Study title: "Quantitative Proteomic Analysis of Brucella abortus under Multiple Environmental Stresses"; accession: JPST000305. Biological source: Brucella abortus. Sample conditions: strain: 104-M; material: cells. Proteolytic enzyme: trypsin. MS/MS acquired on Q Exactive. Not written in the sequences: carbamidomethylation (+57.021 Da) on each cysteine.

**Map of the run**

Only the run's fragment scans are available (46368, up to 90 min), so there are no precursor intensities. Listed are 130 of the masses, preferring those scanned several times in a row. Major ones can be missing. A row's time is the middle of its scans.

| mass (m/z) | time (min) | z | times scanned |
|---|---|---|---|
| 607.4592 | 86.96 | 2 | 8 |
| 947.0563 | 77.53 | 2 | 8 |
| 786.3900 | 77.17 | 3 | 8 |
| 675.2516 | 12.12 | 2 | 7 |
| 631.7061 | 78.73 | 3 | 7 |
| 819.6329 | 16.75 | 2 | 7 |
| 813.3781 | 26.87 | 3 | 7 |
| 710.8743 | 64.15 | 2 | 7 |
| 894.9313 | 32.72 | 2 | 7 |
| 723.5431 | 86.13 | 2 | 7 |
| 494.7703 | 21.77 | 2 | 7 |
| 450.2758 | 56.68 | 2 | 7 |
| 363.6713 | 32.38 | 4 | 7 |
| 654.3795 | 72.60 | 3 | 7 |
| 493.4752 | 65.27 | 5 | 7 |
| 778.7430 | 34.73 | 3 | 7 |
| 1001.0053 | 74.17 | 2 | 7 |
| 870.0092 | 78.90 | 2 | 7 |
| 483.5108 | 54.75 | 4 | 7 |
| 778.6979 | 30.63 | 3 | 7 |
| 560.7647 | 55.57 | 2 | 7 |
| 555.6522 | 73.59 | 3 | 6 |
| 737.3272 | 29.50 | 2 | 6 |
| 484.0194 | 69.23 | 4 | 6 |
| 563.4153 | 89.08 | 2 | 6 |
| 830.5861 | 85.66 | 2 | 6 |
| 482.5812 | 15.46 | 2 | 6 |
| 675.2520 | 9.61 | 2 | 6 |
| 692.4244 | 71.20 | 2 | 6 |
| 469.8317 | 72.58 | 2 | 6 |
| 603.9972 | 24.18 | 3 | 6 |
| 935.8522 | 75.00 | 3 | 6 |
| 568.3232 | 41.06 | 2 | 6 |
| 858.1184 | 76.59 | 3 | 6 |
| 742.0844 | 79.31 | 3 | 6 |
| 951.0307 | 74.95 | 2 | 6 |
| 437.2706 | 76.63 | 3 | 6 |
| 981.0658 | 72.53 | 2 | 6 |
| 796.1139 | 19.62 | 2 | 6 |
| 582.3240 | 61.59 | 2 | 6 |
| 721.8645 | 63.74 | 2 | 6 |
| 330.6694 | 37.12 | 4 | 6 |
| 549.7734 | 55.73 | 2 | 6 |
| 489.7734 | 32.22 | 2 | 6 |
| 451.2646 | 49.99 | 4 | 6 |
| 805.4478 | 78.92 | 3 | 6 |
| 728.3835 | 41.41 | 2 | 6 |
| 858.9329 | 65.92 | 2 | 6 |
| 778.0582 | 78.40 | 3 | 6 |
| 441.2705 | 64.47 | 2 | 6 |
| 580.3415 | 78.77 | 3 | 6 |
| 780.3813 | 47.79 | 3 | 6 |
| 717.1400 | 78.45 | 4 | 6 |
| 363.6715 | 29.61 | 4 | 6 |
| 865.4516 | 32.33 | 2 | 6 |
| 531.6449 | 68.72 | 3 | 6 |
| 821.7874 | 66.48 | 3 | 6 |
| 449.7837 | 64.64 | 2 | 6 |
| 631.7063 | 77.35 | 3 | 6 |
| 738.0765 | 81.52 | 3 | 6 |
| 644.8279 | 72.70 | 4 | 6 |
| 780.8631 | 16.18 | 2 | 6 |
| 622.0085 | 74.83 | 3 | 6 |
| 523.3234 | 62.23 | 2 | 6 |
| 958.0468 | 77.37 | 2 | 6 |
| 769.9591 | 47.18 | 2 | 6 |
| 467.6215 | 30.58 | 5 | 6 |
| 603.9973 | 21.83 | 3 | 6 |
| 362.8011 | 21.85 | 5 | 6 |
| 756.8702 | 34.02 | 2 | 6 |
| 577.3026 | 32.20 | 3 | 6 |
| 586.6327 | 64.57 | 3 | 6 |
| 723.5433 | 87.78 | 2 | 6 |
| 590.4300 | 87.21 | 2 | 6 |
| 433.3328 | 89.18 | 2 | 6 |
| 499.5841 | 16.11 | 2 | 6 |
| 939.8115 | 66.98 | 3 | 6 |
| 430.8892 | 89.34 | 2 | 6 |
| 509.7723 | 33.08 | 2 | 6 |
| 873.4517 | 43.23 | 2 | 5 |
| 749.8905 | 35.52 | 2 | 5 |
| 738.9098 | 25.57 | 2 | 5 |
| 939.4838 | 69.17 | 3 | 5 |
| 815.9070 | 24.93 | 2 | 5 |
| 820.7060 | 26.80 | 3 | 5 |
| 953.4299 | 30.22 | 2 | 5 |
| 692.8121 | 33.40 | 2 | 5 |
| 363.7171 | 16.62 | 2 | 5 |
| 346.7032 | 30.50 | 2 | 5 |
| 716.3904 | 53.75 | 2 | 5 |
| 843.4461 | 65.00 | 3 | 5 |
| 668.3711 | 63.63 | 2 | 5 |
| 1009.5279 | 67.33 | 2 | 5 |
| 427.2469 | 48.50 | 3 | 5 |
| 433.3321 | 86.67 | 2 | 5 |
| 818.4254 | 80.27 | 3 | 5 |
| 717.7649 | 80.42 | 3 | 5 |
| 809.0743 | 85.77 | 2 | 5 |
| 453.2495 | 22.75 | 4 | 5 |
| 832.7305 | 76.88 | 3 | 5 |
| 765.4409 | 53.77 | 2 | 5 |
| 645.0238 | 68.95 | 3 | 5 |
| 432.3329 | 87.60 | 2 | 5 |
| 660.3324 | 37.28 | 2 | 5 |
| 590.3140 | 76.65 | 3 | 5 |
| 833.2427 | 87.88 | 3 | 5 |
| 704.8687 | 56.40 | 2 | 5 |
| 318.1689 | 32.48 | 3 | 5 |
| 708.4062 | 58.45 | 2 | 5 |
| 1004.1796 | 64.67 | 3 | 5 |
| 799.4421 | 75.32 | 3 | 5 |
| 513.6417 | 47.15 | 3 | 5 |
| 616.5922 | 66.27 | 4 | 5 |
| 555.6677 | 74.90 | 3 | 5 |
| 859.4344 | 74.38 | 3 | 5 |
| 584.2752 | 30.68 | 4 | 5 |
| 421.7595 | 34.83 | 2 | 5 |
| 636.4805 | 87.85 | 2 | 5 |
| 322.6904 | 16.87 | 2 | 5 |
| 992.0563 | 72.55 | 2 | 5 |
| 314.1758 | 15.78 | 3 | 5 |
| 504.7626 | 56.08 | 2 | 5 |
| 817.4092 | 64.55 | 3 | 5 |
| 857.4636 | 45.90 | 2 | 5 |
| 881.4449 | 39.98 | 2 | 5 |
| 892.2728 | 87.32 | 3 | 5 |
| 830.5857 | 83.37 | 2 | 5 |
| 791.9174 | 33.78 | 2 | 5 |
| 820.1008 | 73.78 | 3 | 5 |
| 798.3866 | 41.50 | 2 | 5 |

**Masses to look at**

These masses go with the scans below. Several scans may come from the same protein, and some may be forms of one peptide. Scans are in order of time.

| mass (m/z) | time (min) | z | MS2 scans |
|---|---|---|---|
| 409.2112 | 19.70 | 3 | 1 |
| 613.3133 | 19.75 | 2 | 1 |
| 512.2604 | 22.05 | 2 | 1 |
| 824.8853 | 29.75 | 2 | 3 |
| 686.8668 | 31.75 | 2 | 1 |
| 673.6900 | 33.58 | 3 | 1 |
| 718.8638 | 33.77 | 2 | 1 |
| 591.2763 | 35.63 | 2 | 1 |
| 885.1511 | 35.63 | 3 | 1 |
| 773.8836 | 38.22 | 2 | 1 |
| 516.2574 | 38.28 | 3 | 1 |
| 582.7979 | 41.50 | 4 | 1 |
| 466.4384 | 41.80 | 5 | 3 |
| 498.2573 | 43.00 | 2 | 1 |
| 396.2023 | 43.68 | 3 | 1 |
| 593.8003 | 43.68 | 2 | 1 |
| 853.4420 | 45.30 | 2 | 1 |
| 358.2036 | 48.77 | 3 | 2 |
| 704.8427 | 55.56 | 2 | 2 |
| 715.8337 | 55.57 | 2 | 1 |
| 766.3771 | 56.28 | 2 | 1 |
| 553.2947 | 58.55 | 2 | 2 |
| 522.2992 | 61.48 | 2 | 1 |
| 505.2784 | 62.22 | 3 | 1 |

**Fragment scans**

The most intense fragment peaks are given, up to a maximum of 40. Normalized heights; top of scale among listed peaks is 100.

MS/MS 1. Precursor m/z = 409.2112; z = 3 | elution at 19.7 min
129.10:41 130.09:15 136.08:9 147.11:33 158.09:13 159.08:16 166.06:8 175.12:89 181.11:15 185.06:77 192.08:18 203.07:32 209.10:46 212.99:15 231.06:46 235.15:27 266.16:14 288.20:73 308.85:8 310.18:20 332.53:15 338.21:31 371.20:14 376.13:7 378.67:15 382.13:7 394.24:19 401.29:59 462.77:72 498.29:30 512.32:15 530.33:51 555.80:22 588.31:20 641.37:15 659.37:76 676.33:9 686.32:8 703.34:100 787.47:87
Plausible peptides:
* DDAHKEELLR (0.99)
Fragment annotation: {"y1+": 175.12, "y2+": 288.20, "y3+": 401.29, "y4+": 530.33, "y5+": 659.37, "y6+": 787.47, "y6++": 394.24, "y7++": 462.77, "y7+++": 308.85, "y8++": 498.29, "y8+++": 332.53, "y9++": 555.80, "b2+": 231.06, "y1-NH3+": 158.09, "y4-H2O+": 512.32, "y5-H2O+": 641.37, "a2+": 203.07, "AH-CO internal": 181.11, "AH internal": 209.10, "HK internal": 266.16}

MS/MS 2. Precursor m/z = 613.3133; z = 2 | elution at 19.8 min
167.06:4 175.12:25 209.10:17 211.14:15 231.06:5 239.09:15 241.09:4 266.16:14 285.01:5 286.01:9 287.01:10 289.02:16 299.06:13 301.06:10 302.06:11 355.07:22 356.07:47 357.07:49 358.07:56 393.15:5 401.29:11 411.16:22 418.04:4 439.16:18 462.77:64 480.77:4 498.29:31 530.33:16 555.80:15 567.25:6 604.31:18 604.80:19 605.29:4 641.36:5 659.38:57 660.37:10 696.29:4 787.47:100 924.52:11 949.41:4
The same neutral mass as scan 1, in a different charge state and at about the same time. Recurring here: that scan's y1+, y3+, y4+, y5+, y6+, y7++, y8++ and y9++.
Plausible peptides:
* DDAHKEELLR (0.99)
Fragment annotation: {"y1+": 175.12, "y3+": 401.29, "y4+": 530.33, "y5+": 659.38, "y6+": 787.47, "y7+": 924.52, "y7++": 462.77, "y8++": 498.29, "y9++": 555.80, "b2+": 231.06, "b4+": 439.16, "b5+": 567.25, "b6+": 696.29, "y5-H2O+": 641.36, "a4+": 411.16, "precursor-H2O++": 604.31, "precursor-NH3++": 604.80, "AH internal": 209.10, "HK internal": 266.16}

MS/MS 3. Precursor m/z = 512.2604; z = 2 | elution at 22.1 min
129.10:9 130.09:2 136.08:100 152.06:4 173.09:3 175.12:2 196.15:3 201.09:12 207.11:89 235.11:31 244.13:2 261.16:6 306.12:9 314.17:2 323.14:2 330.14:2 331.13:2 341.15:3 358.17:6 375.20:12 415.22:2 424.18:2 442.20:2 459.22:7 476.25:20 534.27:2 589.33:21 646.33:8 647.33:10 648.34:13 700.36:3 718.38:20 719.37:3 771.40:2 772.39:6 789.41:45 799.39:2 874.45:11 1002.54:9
Plausible peptides:
* AYAELTNNK (0.99)
Fragment annotation: {"y2+": 261.16, "y3+": 375.20, "y4+": 476.25, "y5+": 589.33, "y6+": 718.38, "y7+": 789.41, "b2+": 235.11, "y1-H2O+": 129.10, "y1-NH3+": 130.09, "y2-NH3+": 244.13, "y3-NH3+": 358.17, "y4-NH3+": 459.22, "y6-H2O+": 700.36, "y7-H2O+": 771.40, "y7-NH3+": 772.39, "a2+": 207.11, "AE-CO internal": 173.09, "AE internal": 201.09, "AEL internal": 314.17, "TNN internal": 330.14, "AELT internal": 415.22, "imm Y": 136.08}

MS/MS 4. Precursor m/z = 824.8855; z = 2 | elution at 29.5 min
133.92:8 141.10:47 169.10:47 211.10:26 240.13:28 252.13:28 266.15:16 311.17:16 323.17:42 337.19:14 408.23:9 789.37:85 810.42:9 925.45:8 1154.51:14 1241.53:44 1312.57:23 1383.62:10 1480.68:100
Plausible peptides:
* APPAASGGDDYNASSIR (0.99)
Fragment annotation: {"y7+": 810.42, "y8+": 925.45, "y11+": 1154.51, "y12+": 1241.53, "y13+": 1312.57, "y14+": 1383.62, "y15+": 1480.68, "y16++": 789.37, "b2+": 169.10, "b3+": 266.15, "b4+": 337.19, "b5+": 408.23, "a2+": 141.10, "PAA internal": 240.13}

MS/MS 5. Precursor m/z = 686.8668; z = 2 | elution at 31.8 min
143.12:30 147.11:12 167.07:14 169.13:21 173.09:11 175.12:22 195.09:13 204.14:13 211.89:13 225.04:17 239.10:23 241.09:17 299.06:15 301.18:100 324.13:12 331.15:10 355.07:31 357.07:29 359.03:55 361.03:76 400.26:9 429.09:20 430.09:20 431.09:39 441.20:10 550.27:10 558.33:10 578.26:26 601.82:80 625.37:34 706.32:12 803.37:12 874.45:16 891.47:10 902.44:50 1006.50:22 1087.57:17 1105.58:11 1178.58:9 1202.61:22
Plausible peptides:
* GIPVDEHPQVPGK (0.99)
Fragment annotation: {"y1+": 147.11, "y2+": 204.14, "y4+": 400.26, "y6+": 625.37, "y8+": 891.47, "y9+": 1006.50, "y10+": 1105.58, "y11+": 1202.61, "y11++": 601.82, "y8-NH3+": 874.45, "y10-H2O+": 1087.57, "a2+": 143.12, "PVDE internal": 441.20, "PVDEH internal": 578.26}

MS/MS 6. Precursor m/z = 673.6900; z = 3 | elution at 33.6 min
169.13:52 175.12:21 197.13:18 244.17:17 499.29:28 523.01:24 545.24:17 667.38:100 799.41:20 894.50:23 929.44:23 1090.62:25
Plausible peptides:
* QTGENTVAQPVVQPAPSAPK (0.90)
Fragment annotation: {"y2+": 244.17, "y5+": 499.29, "y7+": 667.38, "y9+": 894.50, "y11+": 1090.62, "b9+": 929.44, "PV-CO internal": 169.13, "PV internal": 197.13}

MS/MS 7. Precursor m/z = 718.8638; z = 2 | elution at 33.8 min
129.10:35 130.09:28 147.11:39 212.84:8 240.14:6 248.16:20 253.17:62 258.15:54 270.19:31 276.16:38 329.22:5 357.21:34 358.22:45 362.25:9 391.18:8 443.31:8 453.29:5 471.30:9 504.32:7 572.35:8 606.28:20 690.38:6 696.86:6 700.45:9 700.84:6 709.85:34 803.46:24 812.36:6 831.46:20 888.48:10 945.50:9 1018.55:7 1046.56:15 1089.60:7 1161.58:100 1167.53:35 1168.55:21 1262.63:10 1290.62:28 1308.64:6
Plausible peptides:
* LRPGMYIGGTDEK (0.99)
Fragment annotation: {"y1+": 147.11, "y2+": 276.16, "y3+": 391.18, "y6+": 606.28, "y11+": 1167.53, "b2+": 270.19, "b7+": 831.46, "b8+": 888.48, "b9+": 945.50, "b10+": 1046.56, "b11+": 1161.58, "b12+": 1290.62, "y1-H2O+": 129.10, "y1-NH3+": 130.09, "y2-H2O+": 258.15, "b2-NH3+": 253.17, "a7+": 803.46, "a10+": 1018.55, "a12+": 1262.63, "precursor-H2O++": 709.85}

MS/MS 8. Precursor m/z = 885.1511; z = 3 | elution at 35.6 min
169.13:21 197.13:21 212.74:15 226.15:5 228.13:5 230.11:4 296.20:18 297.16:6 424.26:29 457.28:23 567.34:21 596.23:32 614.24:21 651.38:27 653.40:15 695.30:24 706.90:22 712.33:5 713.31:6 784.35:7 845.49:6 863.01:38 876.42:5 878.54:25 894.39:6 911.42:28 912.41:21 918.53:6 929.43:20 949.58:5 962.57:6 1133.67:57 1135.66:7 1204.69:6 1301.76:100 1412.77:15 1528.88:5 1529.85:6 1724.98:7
Relative to scan 6, the neutral mass is about 634.38 Da heavier. Shared peaks include scan 6's b9+. Moved by the same mass: that scan's y2+ to 878.54 (y9+ here), y5+ to 1133.67 (y12+ here), y7+ to 1301.76 (y14+ here), y9+ to 1528.88 (y16+ here), y11+ to 1724.98 (y18+ here).
Plausible peptides:
* QTGENTVAQPVVQPAPSAPKPVPAAAK (0.90)
Fragment annotation: {"y5+": 457.28, "y7+": 653.40, "y9+": 878.54, "y10+": 949.58, "y12+": 1133.67, "y12++": 567.34, "y13+": 1204.69, "y14+": 1301.76, "y14++": 651.38, "y16+": 1528.88, "y18+": 1724.98, "y18++": 863.01, "y20++": 962.57, "b2+": 230.11, "b9+": 929.43, "y15-NH3+": 1412.77, "y15-NH3++": 706.90, "y19-NH3++": 918.53, "b6-NH3+": 614.24, "b7-H2O+": 712.33, "b7-NH3+": 713.31, "b8-NH3+": 784.35, "b9-H2O+": 911.42, "b9-NH3+": 912.41, "PV-CO internal": 169.13, "PV internal": 197.13, "PK internal": 226.15, "VQ internal": 228.13, "PVV internal": 296.20, "AQP internal": 297.16, "QPVV internal": 424.26}

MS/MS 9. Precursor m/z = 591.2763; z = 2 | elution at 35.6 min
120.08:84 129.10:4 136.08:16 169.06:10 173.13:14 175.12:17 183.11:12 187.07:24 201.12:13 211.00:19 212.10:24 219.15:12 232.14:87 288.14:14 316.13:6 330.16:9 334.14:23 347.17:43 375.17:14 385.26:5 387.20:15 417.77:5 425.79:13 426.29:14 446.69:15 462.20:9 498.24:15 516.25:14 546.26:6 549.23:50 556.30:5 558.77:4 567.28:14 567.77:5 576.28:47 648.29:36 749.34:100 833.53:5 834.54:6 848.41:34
Plausible peptides:
* EGFVTVSDN(deam)GR (0.99)
Fragment annotation: {"y1+": 175.12, "y2+": 232.14, "y3+": 347.17, "y4+": 462.20, "y5+": 549.23, "y6+": 648.29, "y7+": 749.34, "y7++": 375.17, "y8+": 848.41, "y9++": 498.24, "b2+": 187.07, "b3+": 334.14, "b2-H2O+": 169.06, "b3-H2O+": 316.13, "b5-H2O+": 516.25, "VT-CO internal": 173.13, "VT-H2O internal": 183.11, "VT internal": 201.12, "imm F": 120.08}

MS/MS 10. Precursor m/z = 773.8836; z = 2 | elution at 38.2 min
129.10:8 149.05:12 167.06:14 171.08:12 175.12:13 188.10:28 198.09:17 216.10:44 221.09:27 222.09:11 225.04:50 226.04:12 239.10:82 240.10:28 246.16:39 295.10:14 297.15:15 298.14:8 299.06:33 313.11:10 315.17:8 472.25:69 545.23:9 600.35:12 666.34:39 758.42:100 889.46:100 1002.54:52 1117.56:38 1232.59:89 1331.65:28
Plausible peptides:
* NTVDDLMGTKPEAR (0.99)
Fragment annotation: {"y1+": 175.12, "y2+": 246.16, "y4+": 472.25, "y5+": 600.35, "y7+": 758.42, "y8+": 889.46, "y9+": 1002.54, "y10+": 1117.56, "y11+": 1232.59, "y12+": 1331.65, "y12++": 666.34, "b2+": 216.10, "b3+": 315.17, "b5+": 545.23, "b2-H2O+": 198.09, "b3-H2O+": 297.15, "b3-NH3+": 298.14, "a2+": 188.10}

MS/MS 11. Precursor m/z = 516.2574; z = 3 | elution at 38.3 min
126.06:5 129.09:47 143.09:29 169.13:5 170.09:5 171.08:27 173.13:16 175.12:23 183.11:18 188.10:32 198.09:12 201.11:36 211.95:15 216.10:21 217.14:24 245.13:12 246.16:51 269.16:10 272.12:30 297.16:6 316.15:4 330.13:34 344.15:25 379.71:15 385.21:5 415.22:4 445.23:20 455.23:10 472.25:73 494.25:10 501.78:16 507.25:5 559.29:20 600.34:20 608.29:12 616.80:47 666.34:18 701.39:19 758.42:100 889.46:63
The same neutral mass as scan 10, at another charge and at about the same time. The peaks in common include that scan's b2+, y1+, y2+, y4+, y5+, y7+, y8+ and y12++.
Plausible peptides:
* NTVDDLMGTKPEAR (0.99)
Fragment annotation: {"y1+": 175.12, "y2+": 246.16, "y3++": 188.10, "y4+": 472.25, "y5+": 600.34, "y6+": 701.39, "y7+": 758.42, "y7++": 379.71, "y8+": 889.46, "y8++": 445.23, "y9++": 501.78, "y10++": 559.29, "y11++": 616.80, "y12++": 666.34, "b2+": 216.10, "y4-NH3+": 455.23, "y11-NH3++": 608.29, "b2-H2O+": 198.09, "b3-H2O+": 297.16, "LM-CO internal": 217.14, "LM internal": 245.13, "TVD internal": 316.15, "VDD internal": 330.13, "DDL internal": 344.15}

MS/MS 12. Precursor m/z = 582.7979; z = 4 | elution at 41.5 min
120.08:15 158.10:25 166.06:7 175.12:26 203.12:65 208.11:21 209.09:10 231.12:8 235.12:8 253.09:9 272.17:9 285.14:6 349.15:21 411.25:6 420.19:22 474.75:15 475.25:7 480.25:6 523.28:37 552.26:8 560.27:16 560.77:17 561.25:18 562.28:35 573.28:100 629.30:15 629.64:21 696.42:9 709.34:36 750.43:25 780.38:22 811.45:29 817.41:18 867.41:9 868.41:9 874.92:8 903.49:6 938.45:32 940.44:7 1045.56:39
Plausible peptides:
* MVIVHDGPSFAEPHDATIVHR (0.99)
Fragment annotation: {"y1+": 175.12, "y3+": 411.25, "y6+": 696.42, "y7+": 811.45, "y8++": 474.75, "y9+": 1045.56, "y9++": 523.28, "y15++": 817.41, "y16++": 874.92, "y17+++": 629.30, "b2+": 231.12, "y14-NH3++": 780.38, "a2+": 203.12, "imm F": 120.08, "y17+++ isotope": 629.64}

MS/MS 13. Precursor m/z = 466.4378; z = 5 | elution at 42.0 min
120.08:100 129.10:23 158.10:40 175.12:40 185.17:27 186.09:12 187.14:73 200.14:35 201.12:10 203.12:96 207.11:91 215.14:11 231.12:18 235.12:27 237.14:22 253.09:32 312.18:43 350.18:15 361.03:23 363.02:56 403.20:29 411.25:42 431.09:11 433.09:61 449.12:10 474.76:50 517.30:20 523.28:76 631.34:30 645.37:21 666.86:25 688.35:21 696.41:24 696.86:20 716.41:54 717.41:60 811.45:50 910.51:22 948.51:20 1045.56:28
Same neutral mass as scan 12, in a different charge state. Shared peaks include scan 12's b2+, y1+, y3+, y6+, y7+, y8++, y9+ and y9++.
Plausible peptides:
* MVIVHDGPSFAEPHDATIVHR (0.90)
Fragment annotation: {"y1+": 175.12, "y2+": 312.18, "y3+": 411.25, "y6+": 696.41, "y7+": 811.45, "y8+": 948.51, "y8++": 474.76, "y9+": 1045.56, "y9++": 523.28, "y12++": 696.86, "b2+": 231.12, "y12-NH3++": 688.35, "a2+": 203.12, "TI-CO internal": 187.14, "TI internal": 215.14, "VH internal": 237.14, "HD internal": 253.09, "imm F": 120.08}

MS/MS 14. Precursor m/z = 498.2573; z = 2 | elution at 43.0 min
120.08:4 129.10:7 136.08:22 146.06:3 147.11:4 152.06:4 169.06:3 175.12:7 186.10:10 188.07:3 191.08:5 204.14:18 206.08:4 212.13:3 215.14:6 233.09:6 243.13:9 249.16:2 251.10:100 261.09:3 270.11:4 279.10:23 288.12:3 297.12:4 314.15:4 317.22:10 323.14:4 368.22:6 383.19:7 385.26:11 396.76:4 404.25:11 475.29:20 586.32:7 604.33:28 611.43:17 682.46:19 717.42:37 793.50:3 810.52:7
Plausible peptides:
* DYLEASLGK (0.99)
Fragment annotation: {"y1+": 147.11, "y2+": 204.14, "y3+": 317.22, "y4+": 404.25, "y5+": 475.29, "y6+": 604.33, "y7+": 717.42, "b2+": 279.10, "y1-H2O+": 129.10, "y6-H2O+": 586.32, "b2-H2O+": 261.09, "a2+": 251.10, "EAS-H2O internal": 270.11, "EAS internal": 288.12, "imm Y": 136.08}

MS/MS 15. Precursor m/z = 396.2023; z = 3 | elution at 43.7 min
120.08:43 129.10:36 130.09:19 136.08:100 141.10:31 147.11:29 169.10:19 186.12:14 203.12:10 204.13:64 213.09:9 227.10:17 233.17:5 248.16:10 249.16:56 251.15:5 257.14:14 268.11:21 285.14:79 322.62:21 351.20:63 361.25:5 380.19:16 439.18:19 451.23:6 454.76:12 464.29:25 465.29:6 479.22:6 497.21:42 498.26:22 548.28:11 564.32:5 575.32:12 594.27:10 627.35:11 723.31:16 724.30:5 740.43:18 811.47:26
Plausible peptides:
* FHPDPEIFGK (0.99)
Fragment annotation: {"y1+": 147.11, "y2+": 204.13, "y3+": 351.20, "y4+": 464.29, "b2+": 285.14, "b4+": 497.21, "b5+": 594.27, "b6+": 723.31, "y1-H2O+": 129.10, "y1-NH3+": 130.09, "y2-H2O+": 186.12, "y5-H2O+": 575.32, "a2+": 257.14, "PD internal": 213.09, "PE internal": 227.10, "PDPE internal": 439.18, "imm F": 120.08}
Probable second peptide in the scan: LYPALEHLTK/3 at m/z 395.56, with y2+ 248.16, y3+ 361.25, y5+ 627.35, y6+ 740.43, y7+ 811.47

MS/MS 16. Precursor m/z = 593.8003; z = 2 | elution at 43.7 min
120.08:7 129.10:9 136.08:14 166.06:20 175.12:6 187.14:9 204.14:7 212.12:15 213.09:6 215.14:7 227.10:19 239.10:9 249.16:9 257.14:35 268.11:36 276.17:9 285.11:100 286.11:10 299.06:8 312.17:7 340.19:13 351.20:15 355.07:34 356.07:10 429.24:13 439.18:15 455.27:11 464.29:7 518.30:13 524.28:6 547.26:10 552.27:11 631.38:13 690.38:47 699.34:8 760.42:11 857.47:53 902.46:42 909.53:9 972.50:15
Same neutral mass as scan 15, in a different charge state and at about the same time. The peaks in common include scan 15's y2+, y3+ and y4+.
Plausible peptides:
* FHPDPEIFGK (0.99)
Fragment annotation: {"y2+": 204.14, "y3+": 351.20, "y4+": 464.29, "y6+": 690.38, "y8+": 902.46, "y1-H2O+": 129.10, "a2+": 257.14, "PEI internal": 340.19, "PDPE internal": 439.18, "PDPEI internal": 552.27, "PDPEIF internal": 699.34, "imm F": 120.08}

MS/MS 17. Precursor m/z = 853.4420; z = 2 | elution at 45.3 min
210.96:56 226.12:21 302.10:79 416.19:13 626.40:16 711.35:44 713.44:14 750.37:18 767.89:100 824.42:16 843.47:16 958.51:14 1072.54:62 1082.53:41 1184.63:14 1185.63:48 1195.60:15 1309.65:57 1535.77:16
Plausible peptides:
* GIPQGGLEELGEVHNR selected as M+1 (0.90)
Fragment annotation: {"y6+": 711.35, "y7+": 824.42, "y9+": 1082.53, "y10+": 1195.60, "y12+": 1309.65, "y14++": 767.89, "PQ internal": 226.12}

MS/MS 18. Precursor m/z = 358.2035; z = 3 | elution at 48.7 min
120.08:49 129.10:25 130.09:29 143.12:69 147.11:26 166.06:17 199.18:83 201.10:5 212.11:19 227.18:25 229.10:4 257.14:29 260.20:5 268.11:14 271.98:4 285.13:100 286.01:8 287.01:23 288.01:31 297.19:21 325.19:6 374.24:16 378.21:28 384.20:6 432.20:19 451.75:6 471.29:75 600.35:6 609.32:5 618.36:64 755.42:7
Plausible peptides:
* AVFHFPGGLK (0.99)
Fragment annotation: {"y1+": 147.11, "y2+": 260.20, "y4+": 374.24, "y5+": 471.29, "y6+": 618.36, "y7+": 755.42, "y7++": 378.21, "y8++": 451.75, "y1-H2O+": 129.10, "y1-NH3+": 130.09, "a2+": 143.12, "FH-CO internal": 257.14, "FH internal": 285.13, "PGGL internal": 325.19, "VFH internal": 384.20, "FHF internal": 432.20, "imm F": 120.08}

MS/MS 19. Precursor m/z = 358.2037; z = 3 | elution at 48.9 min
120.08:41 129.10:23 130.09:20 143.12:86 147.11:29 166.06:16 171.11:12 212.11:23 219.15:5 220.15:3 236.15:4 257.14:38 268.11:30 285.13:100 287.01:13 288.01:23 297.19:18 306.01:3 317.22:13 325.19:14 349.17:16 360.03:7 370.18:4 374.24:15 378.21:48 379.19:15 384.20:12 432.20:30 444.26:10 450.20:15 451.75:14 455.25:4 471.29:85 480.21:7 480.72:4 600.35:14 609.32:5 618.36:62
Same precursor as scan 18 and at about the same time. Shared peaks include scan 18's y1+, y4+, y5+, y6+, y7++ and y8++.
Plausible peptides:
* AVFHFPGGLK (0.99)
Fragment annotation: {"y1+": 147.11, "y3+": 317.22, "y4+": 374.24, "y5+": 471.29, "y5++": 236.15, "y6+": 618.36, "y7++": 378.21, "y8++": 451.75, "b2+": 171.11, "b4+": 455.25, "y1-H2O+": 129.10, "y1-NH3+": 130.09, "a2+": 143.12, "FH-CO internal": 257.14, "FH internal": 285.13, "PGGL internal": 325.19, "VFH internal": 384.20, "FHF internal": 432.20, "imm F": 120.08}

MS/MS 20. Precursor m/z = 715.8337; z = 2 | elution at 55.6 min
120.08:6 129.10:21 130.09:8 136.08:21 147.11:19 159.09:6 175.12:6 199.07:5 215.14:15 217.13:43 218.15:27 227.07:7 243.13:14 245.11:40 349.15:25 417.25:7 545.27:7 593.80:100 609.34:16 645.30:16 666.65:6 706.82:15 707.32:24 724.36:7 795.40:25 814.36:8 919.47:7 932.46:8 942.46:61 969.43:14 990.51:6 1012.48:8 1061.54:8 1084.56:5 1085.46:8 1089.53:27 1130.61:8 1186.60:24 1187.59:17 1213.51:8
Plausible peptides:
* EDPFFADAVAQAK with a sodium ion in place of a proton (+21.982 Da); the site is not settled (0.90)
Fragment annotation: {"y1+": 147.11, "y2+": 218.15, "y4+": 417.25, "y7+": 724.36, "y8+": 795.40, "y9+": 942.46, "y10+": 1089.53, "y10++": 545.27, "y11+": 1186.60, "y11++": 593.80, "b10+": 1085.46, "b11+": 1213.51, "y1-H2O+": 129.10, "y1-NH3+": 130.09, "b2-H2O+": 227.07, "precursor-NH3++": 707.32, "imm F": 120.08}

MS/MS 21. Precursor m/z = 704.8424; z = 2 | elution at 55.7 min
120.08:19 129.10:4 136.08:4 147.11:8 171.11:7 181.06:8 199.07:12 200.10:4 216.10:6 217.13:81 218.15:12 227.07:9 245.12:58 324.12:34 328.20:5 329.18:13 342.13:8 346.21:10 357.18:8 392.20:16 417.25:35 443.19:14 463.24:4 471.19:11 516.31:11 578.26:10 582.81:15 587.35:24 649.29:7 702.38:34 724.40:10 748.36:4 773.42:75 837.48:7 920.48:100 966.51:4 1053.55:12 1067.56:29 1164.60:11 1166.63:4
Against scan 20, the neutral mass is about 21.98 Da lighter. Recurring here: that scan's y1+, y2+ and y4+. Shifted by that mass: scan 20's y7+ to 702.38, y8+ to 773.42, y9+ to 920.48, y10+ to 1067.56, y11+ to 1164.60.
Plausible peptides:
* EDPFFADAVAQAK (0.99)
Fragment annotation: {"y1+": 147.11, "y2+": 218.15, "y3+": 346.21, "y4+": 417.25, "y5+": 516.31, "y6+": 587.35, "y7+": 702.38, "y8+": 773.42, "y9+": 920.48, "y10+": 1067.56, "y11+": 1164.60, "y11++": 582.81, "b3+": 342.13, "y1-H2O+": 129.10, "y3-H2O+": 328.20, "y3-NH3+": 329.18, "b2-H2O+": 227.07, "b3-H2O+": 324.12, "b4-H2O+": 471.19, "AV internal": 171.11, "AQ internal": 200.10, "ADAV internal": 357.18, "PFF internal": 392.20, "PFFA internal": 463.24, "PFFADA internal": 649.29, "imm F": 120.08}

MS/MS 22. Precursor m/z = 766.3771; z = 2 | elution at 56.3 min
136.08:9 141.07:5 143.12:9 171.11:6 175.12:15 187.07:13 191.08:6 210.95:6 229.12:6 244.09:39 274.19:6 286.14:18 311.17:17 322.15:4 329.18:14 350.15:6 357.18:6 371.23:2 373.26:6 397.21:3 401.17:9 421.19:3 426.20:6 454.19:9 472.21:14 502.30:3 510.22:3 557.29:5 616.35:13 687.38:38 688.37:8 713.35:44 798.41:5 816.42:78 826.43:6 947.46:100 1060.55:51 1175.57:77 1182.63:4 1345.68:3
Plausible peptides:
* ADGLDLMEANEVVR (0.99)
Fragment annotation: {"y1+": 175.12, "y2+": 274.19, "y3+": 373.26, "y4+": 502.30, "y5+": 616.35, "y6+": 687.38, "y7+": 816.42, "y8+": 947.46, "y9+": 1060.55, "y10+": 1175.57, "y12+": 1345.68, "b2+": 187.07, "b3+": 244.09, "b4+": 357.18, "b5+": 472.21, "y7-H2O+": 798.41, "b5-H2O+": 454.19, "a4+": 329.18, "GL-CO internal": 143.12, "GL internal": 171.11, "LD internal": 229.12, "DGL internal": 286.14, "DGLD internal": 401.17}
Probable second peptide in the scan: YWAATLIPPQDEK/2 at m/z 766.39, with b2+ 350.15, b3+ 421.19, y6+ 713.35, y7+ 826.43, y11+ 1182.63

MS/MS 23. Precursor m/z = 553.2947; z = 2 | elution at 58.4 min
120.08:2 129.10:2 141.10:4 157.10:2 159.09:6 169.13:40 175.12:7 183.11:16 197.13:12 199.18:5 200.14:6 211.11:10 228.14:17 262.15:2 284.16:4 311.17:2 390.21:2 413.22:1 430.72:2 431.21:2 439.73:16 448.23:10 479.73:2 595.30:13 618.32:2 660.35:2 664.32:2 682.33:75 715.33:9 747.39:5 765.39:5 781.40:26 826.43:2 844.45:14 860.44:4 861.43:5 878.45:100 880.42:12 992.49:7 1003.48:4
Plausible peptides:
* INPVSFWSR (0.99)
Fragment annotation: {"y1+": 175.12, "y2+": 262.15, "y3+": 448.23, "y4+": 595.30, "y5+": 682.33, "y6+": 781.40, "y7+": 878.45, "y7++": 439.73, "y8+": 992.49, "b2+": 228.14, "y5-H2O+": 664.32, "y7-H2O+": 860.44, "y7-NH3+": 861.43, "y7-H2O++": 430.72, "y7-NH3++": 431.21, "b2-NH3+": 211.11, "b7-H2O+": 826.43, "a2+": 200.14, "PV-CO internal": 169.13, "PV internal": 197.13, "PVS internal": 284.16, "NPV internal": 311.17, "imm F": 120.08, "imm W": 159.09}

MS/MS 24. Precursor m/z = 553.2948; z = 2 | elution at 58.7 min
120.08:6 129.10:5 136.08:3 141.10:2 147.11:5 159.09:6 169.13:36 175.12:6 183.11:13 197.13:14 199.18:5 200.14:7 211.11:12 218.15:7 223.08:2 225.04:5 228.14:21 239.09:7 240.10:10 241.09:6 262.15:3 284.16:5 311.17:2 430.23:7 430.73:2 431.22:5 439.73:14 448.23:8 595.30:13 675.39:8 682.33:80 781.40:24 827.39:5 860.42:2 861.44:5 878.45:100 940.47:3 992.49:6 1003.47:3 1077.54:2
The same precursor as scan 23 and at about the same time. Recurring here: that scan's y2+, y3+, y4+, y5+, y6+, y7+, y7++ and y8+.
Plausible peptides:
* INPVSFWSR (0.99)
Fragment annotation: {"y1+": 175.12, "y2+": 262.15, "y3+": 448.23, "y4+": 595.30, "y5+": 682.33, "y6+": 781.40, "y7+": 878.45, "y7++": 439.73, "y8+": 992.49, "b2+": 228.14, "y7-H2O++": 430.73, "y7-NH3++": 431.22, "b2-NH3+": 211.11, "a2+": 200.14, "PV-CO internal": 169.13, "PV internal": 197.13, "PVS internal": 284.16, "NPV internal": 311.17, "imm F": 120.08, "imm W": 159.09}

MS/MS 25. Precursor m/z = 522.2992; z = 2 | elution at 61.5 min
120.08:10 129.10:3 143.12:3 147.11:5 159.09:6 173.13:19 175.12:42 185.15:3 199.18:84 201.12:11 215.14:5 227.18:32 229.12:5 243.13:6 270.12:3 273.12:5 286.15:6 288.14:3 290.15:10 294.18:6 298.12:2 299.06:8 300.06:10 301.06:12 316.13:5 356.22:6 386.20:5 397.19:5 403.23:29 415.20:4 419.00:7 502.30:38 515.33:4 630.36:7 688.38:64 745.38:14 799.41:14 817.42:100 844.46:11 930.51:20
Plausible peptides:
* LLEWVIDR (0.99)
Fragment annotation: {"y1+": 175.12, "y2+": 290.15, "y3+": 403.23, "y4+": 502.30, "y5+": 688.38, "y6+": 817.42, "y7+": 930.51, "b2+": 227.18, "b3+": 356.22, "y2-NH3+": 273.12, "y3-NH3+": 386.20, "y6-H2O+": 799.41, "a2+": 199.18, "ID-CO internal": 201.12, "LE-CO internal": 215.14, "ID internal": 229.12, "LE internal": 243.13, "WV internal": 286.15, "EW-CO internal": 288.14, "EW-H2O internal": 298.12, "EW internal": 316.13, "EWV-H2O internal": 397.19, "EWV internal": 415.20, "imm W": 159.09}

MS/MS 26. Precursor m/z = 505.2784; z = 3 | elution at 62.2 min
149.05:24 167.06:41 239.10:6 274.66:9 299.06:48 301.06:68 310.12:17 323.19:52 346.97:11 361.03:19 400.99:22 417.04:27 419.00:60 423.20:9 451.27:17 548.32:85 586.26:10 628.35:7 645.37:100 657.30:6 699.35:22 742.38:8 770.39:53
Plausible peptides:
* N(deam)GHLYLAVPPLYR (0.95)
Fragment annotation: {"y3+": 451.27, "y4+": 548.32, "y4++": 274.66, "y5+": 645.37, "y5++": 323.19, "b3+": 310.12, "b4+": 423.20, "b5+": 586.26, "b6+": 699.35, "b7+": 770.39, "y5-NH3+": 628.35}

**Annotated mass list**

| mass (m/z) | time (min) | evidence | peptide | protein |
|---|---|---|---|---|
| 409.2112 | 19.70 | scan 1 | DDAHKEELLR | parE |
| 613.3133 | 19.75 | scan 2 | DDAHKEELLR | parE |
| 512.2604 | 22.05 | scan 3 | AYAELTNNK | parE |
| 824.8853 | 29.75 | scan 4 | APPAASGGDDYNASSIR | parE |
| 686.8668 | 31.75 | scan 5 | GIPVDEHPQVPGK | parE |
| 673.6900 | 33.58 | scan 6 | QTGENTVAQPVVQPAPSAPK | parE |
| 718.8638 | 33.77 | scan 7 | LRPGMYIGGTDEK | parE |
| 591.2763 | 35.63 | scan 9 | EGFVTVSDN(deam)GR | parE |
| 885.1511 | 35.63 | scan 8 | QTGENTVAQPVVQPAPSAPKPVPAAAK | parE |
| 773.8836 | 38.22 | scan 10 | NTVDDLMGTKPEAR | parE |
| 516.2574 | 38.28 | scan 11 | NTVDDLMGTKPEAR | parE |
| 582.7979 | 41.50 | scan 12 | MVIVHDGPSFAEPHDATIVHR | nosZ |
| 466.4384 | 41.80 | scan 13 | MVIVHDGPSFAEPHDATIVHR | nosZ |
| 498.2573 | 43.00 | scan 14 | DYLEASLGK | parE |
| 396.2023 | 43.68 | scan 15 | FHPDPEIFGK | parE |
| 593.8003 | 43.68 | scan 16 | FHPDPEIFGK | parE |
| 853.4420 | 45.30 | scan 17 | GIPQGGLEELGEVHNR selected as M+1 | parE |
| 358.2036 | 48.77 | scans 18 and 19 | AVFHFPGGLK | parE |
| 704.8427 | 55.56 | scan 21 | EDPFFADAVAQAK | nosZ |
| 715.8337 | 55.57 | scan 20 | EDPFFADAVAQAK with a sodium ion in place of a proton (+21.982 Da) (unlocalised) | nosZ |
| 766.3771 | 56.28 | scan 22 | ADGLDLMEANEVVR | nosZ |
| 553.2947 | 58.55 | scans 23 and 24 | INPVSFWSR | nosZ |
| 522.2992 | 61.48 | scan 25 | LLEWVIDR | parE |
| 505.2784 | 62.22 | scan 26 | N(deam)GHLYLAVPPLYR | parE |

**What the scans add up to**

- Scans 1, 2, 3, 4, 5, 6, 7, 8, 9, 10, 11, 14, 15, 16, 17, 18, 19, 25 and 26: 15 peptides of DNA topoisomerase 4 subunit B (parE, Q577Z0). These scans cover residues 23-66, 76-88, 120-143, 203-218, 225-234, 278-296, 360-368, 434-441, 585-597, 609-618 and 670-683 of its 699 residues.
- Scans 12, 13, 20, 21, 22, 23 and 24: 4 peptides of Nitrous-oxide reductase (nosZ, Q576Z2). These scans cover residues 480-500 and 503-538 of its 639 residues.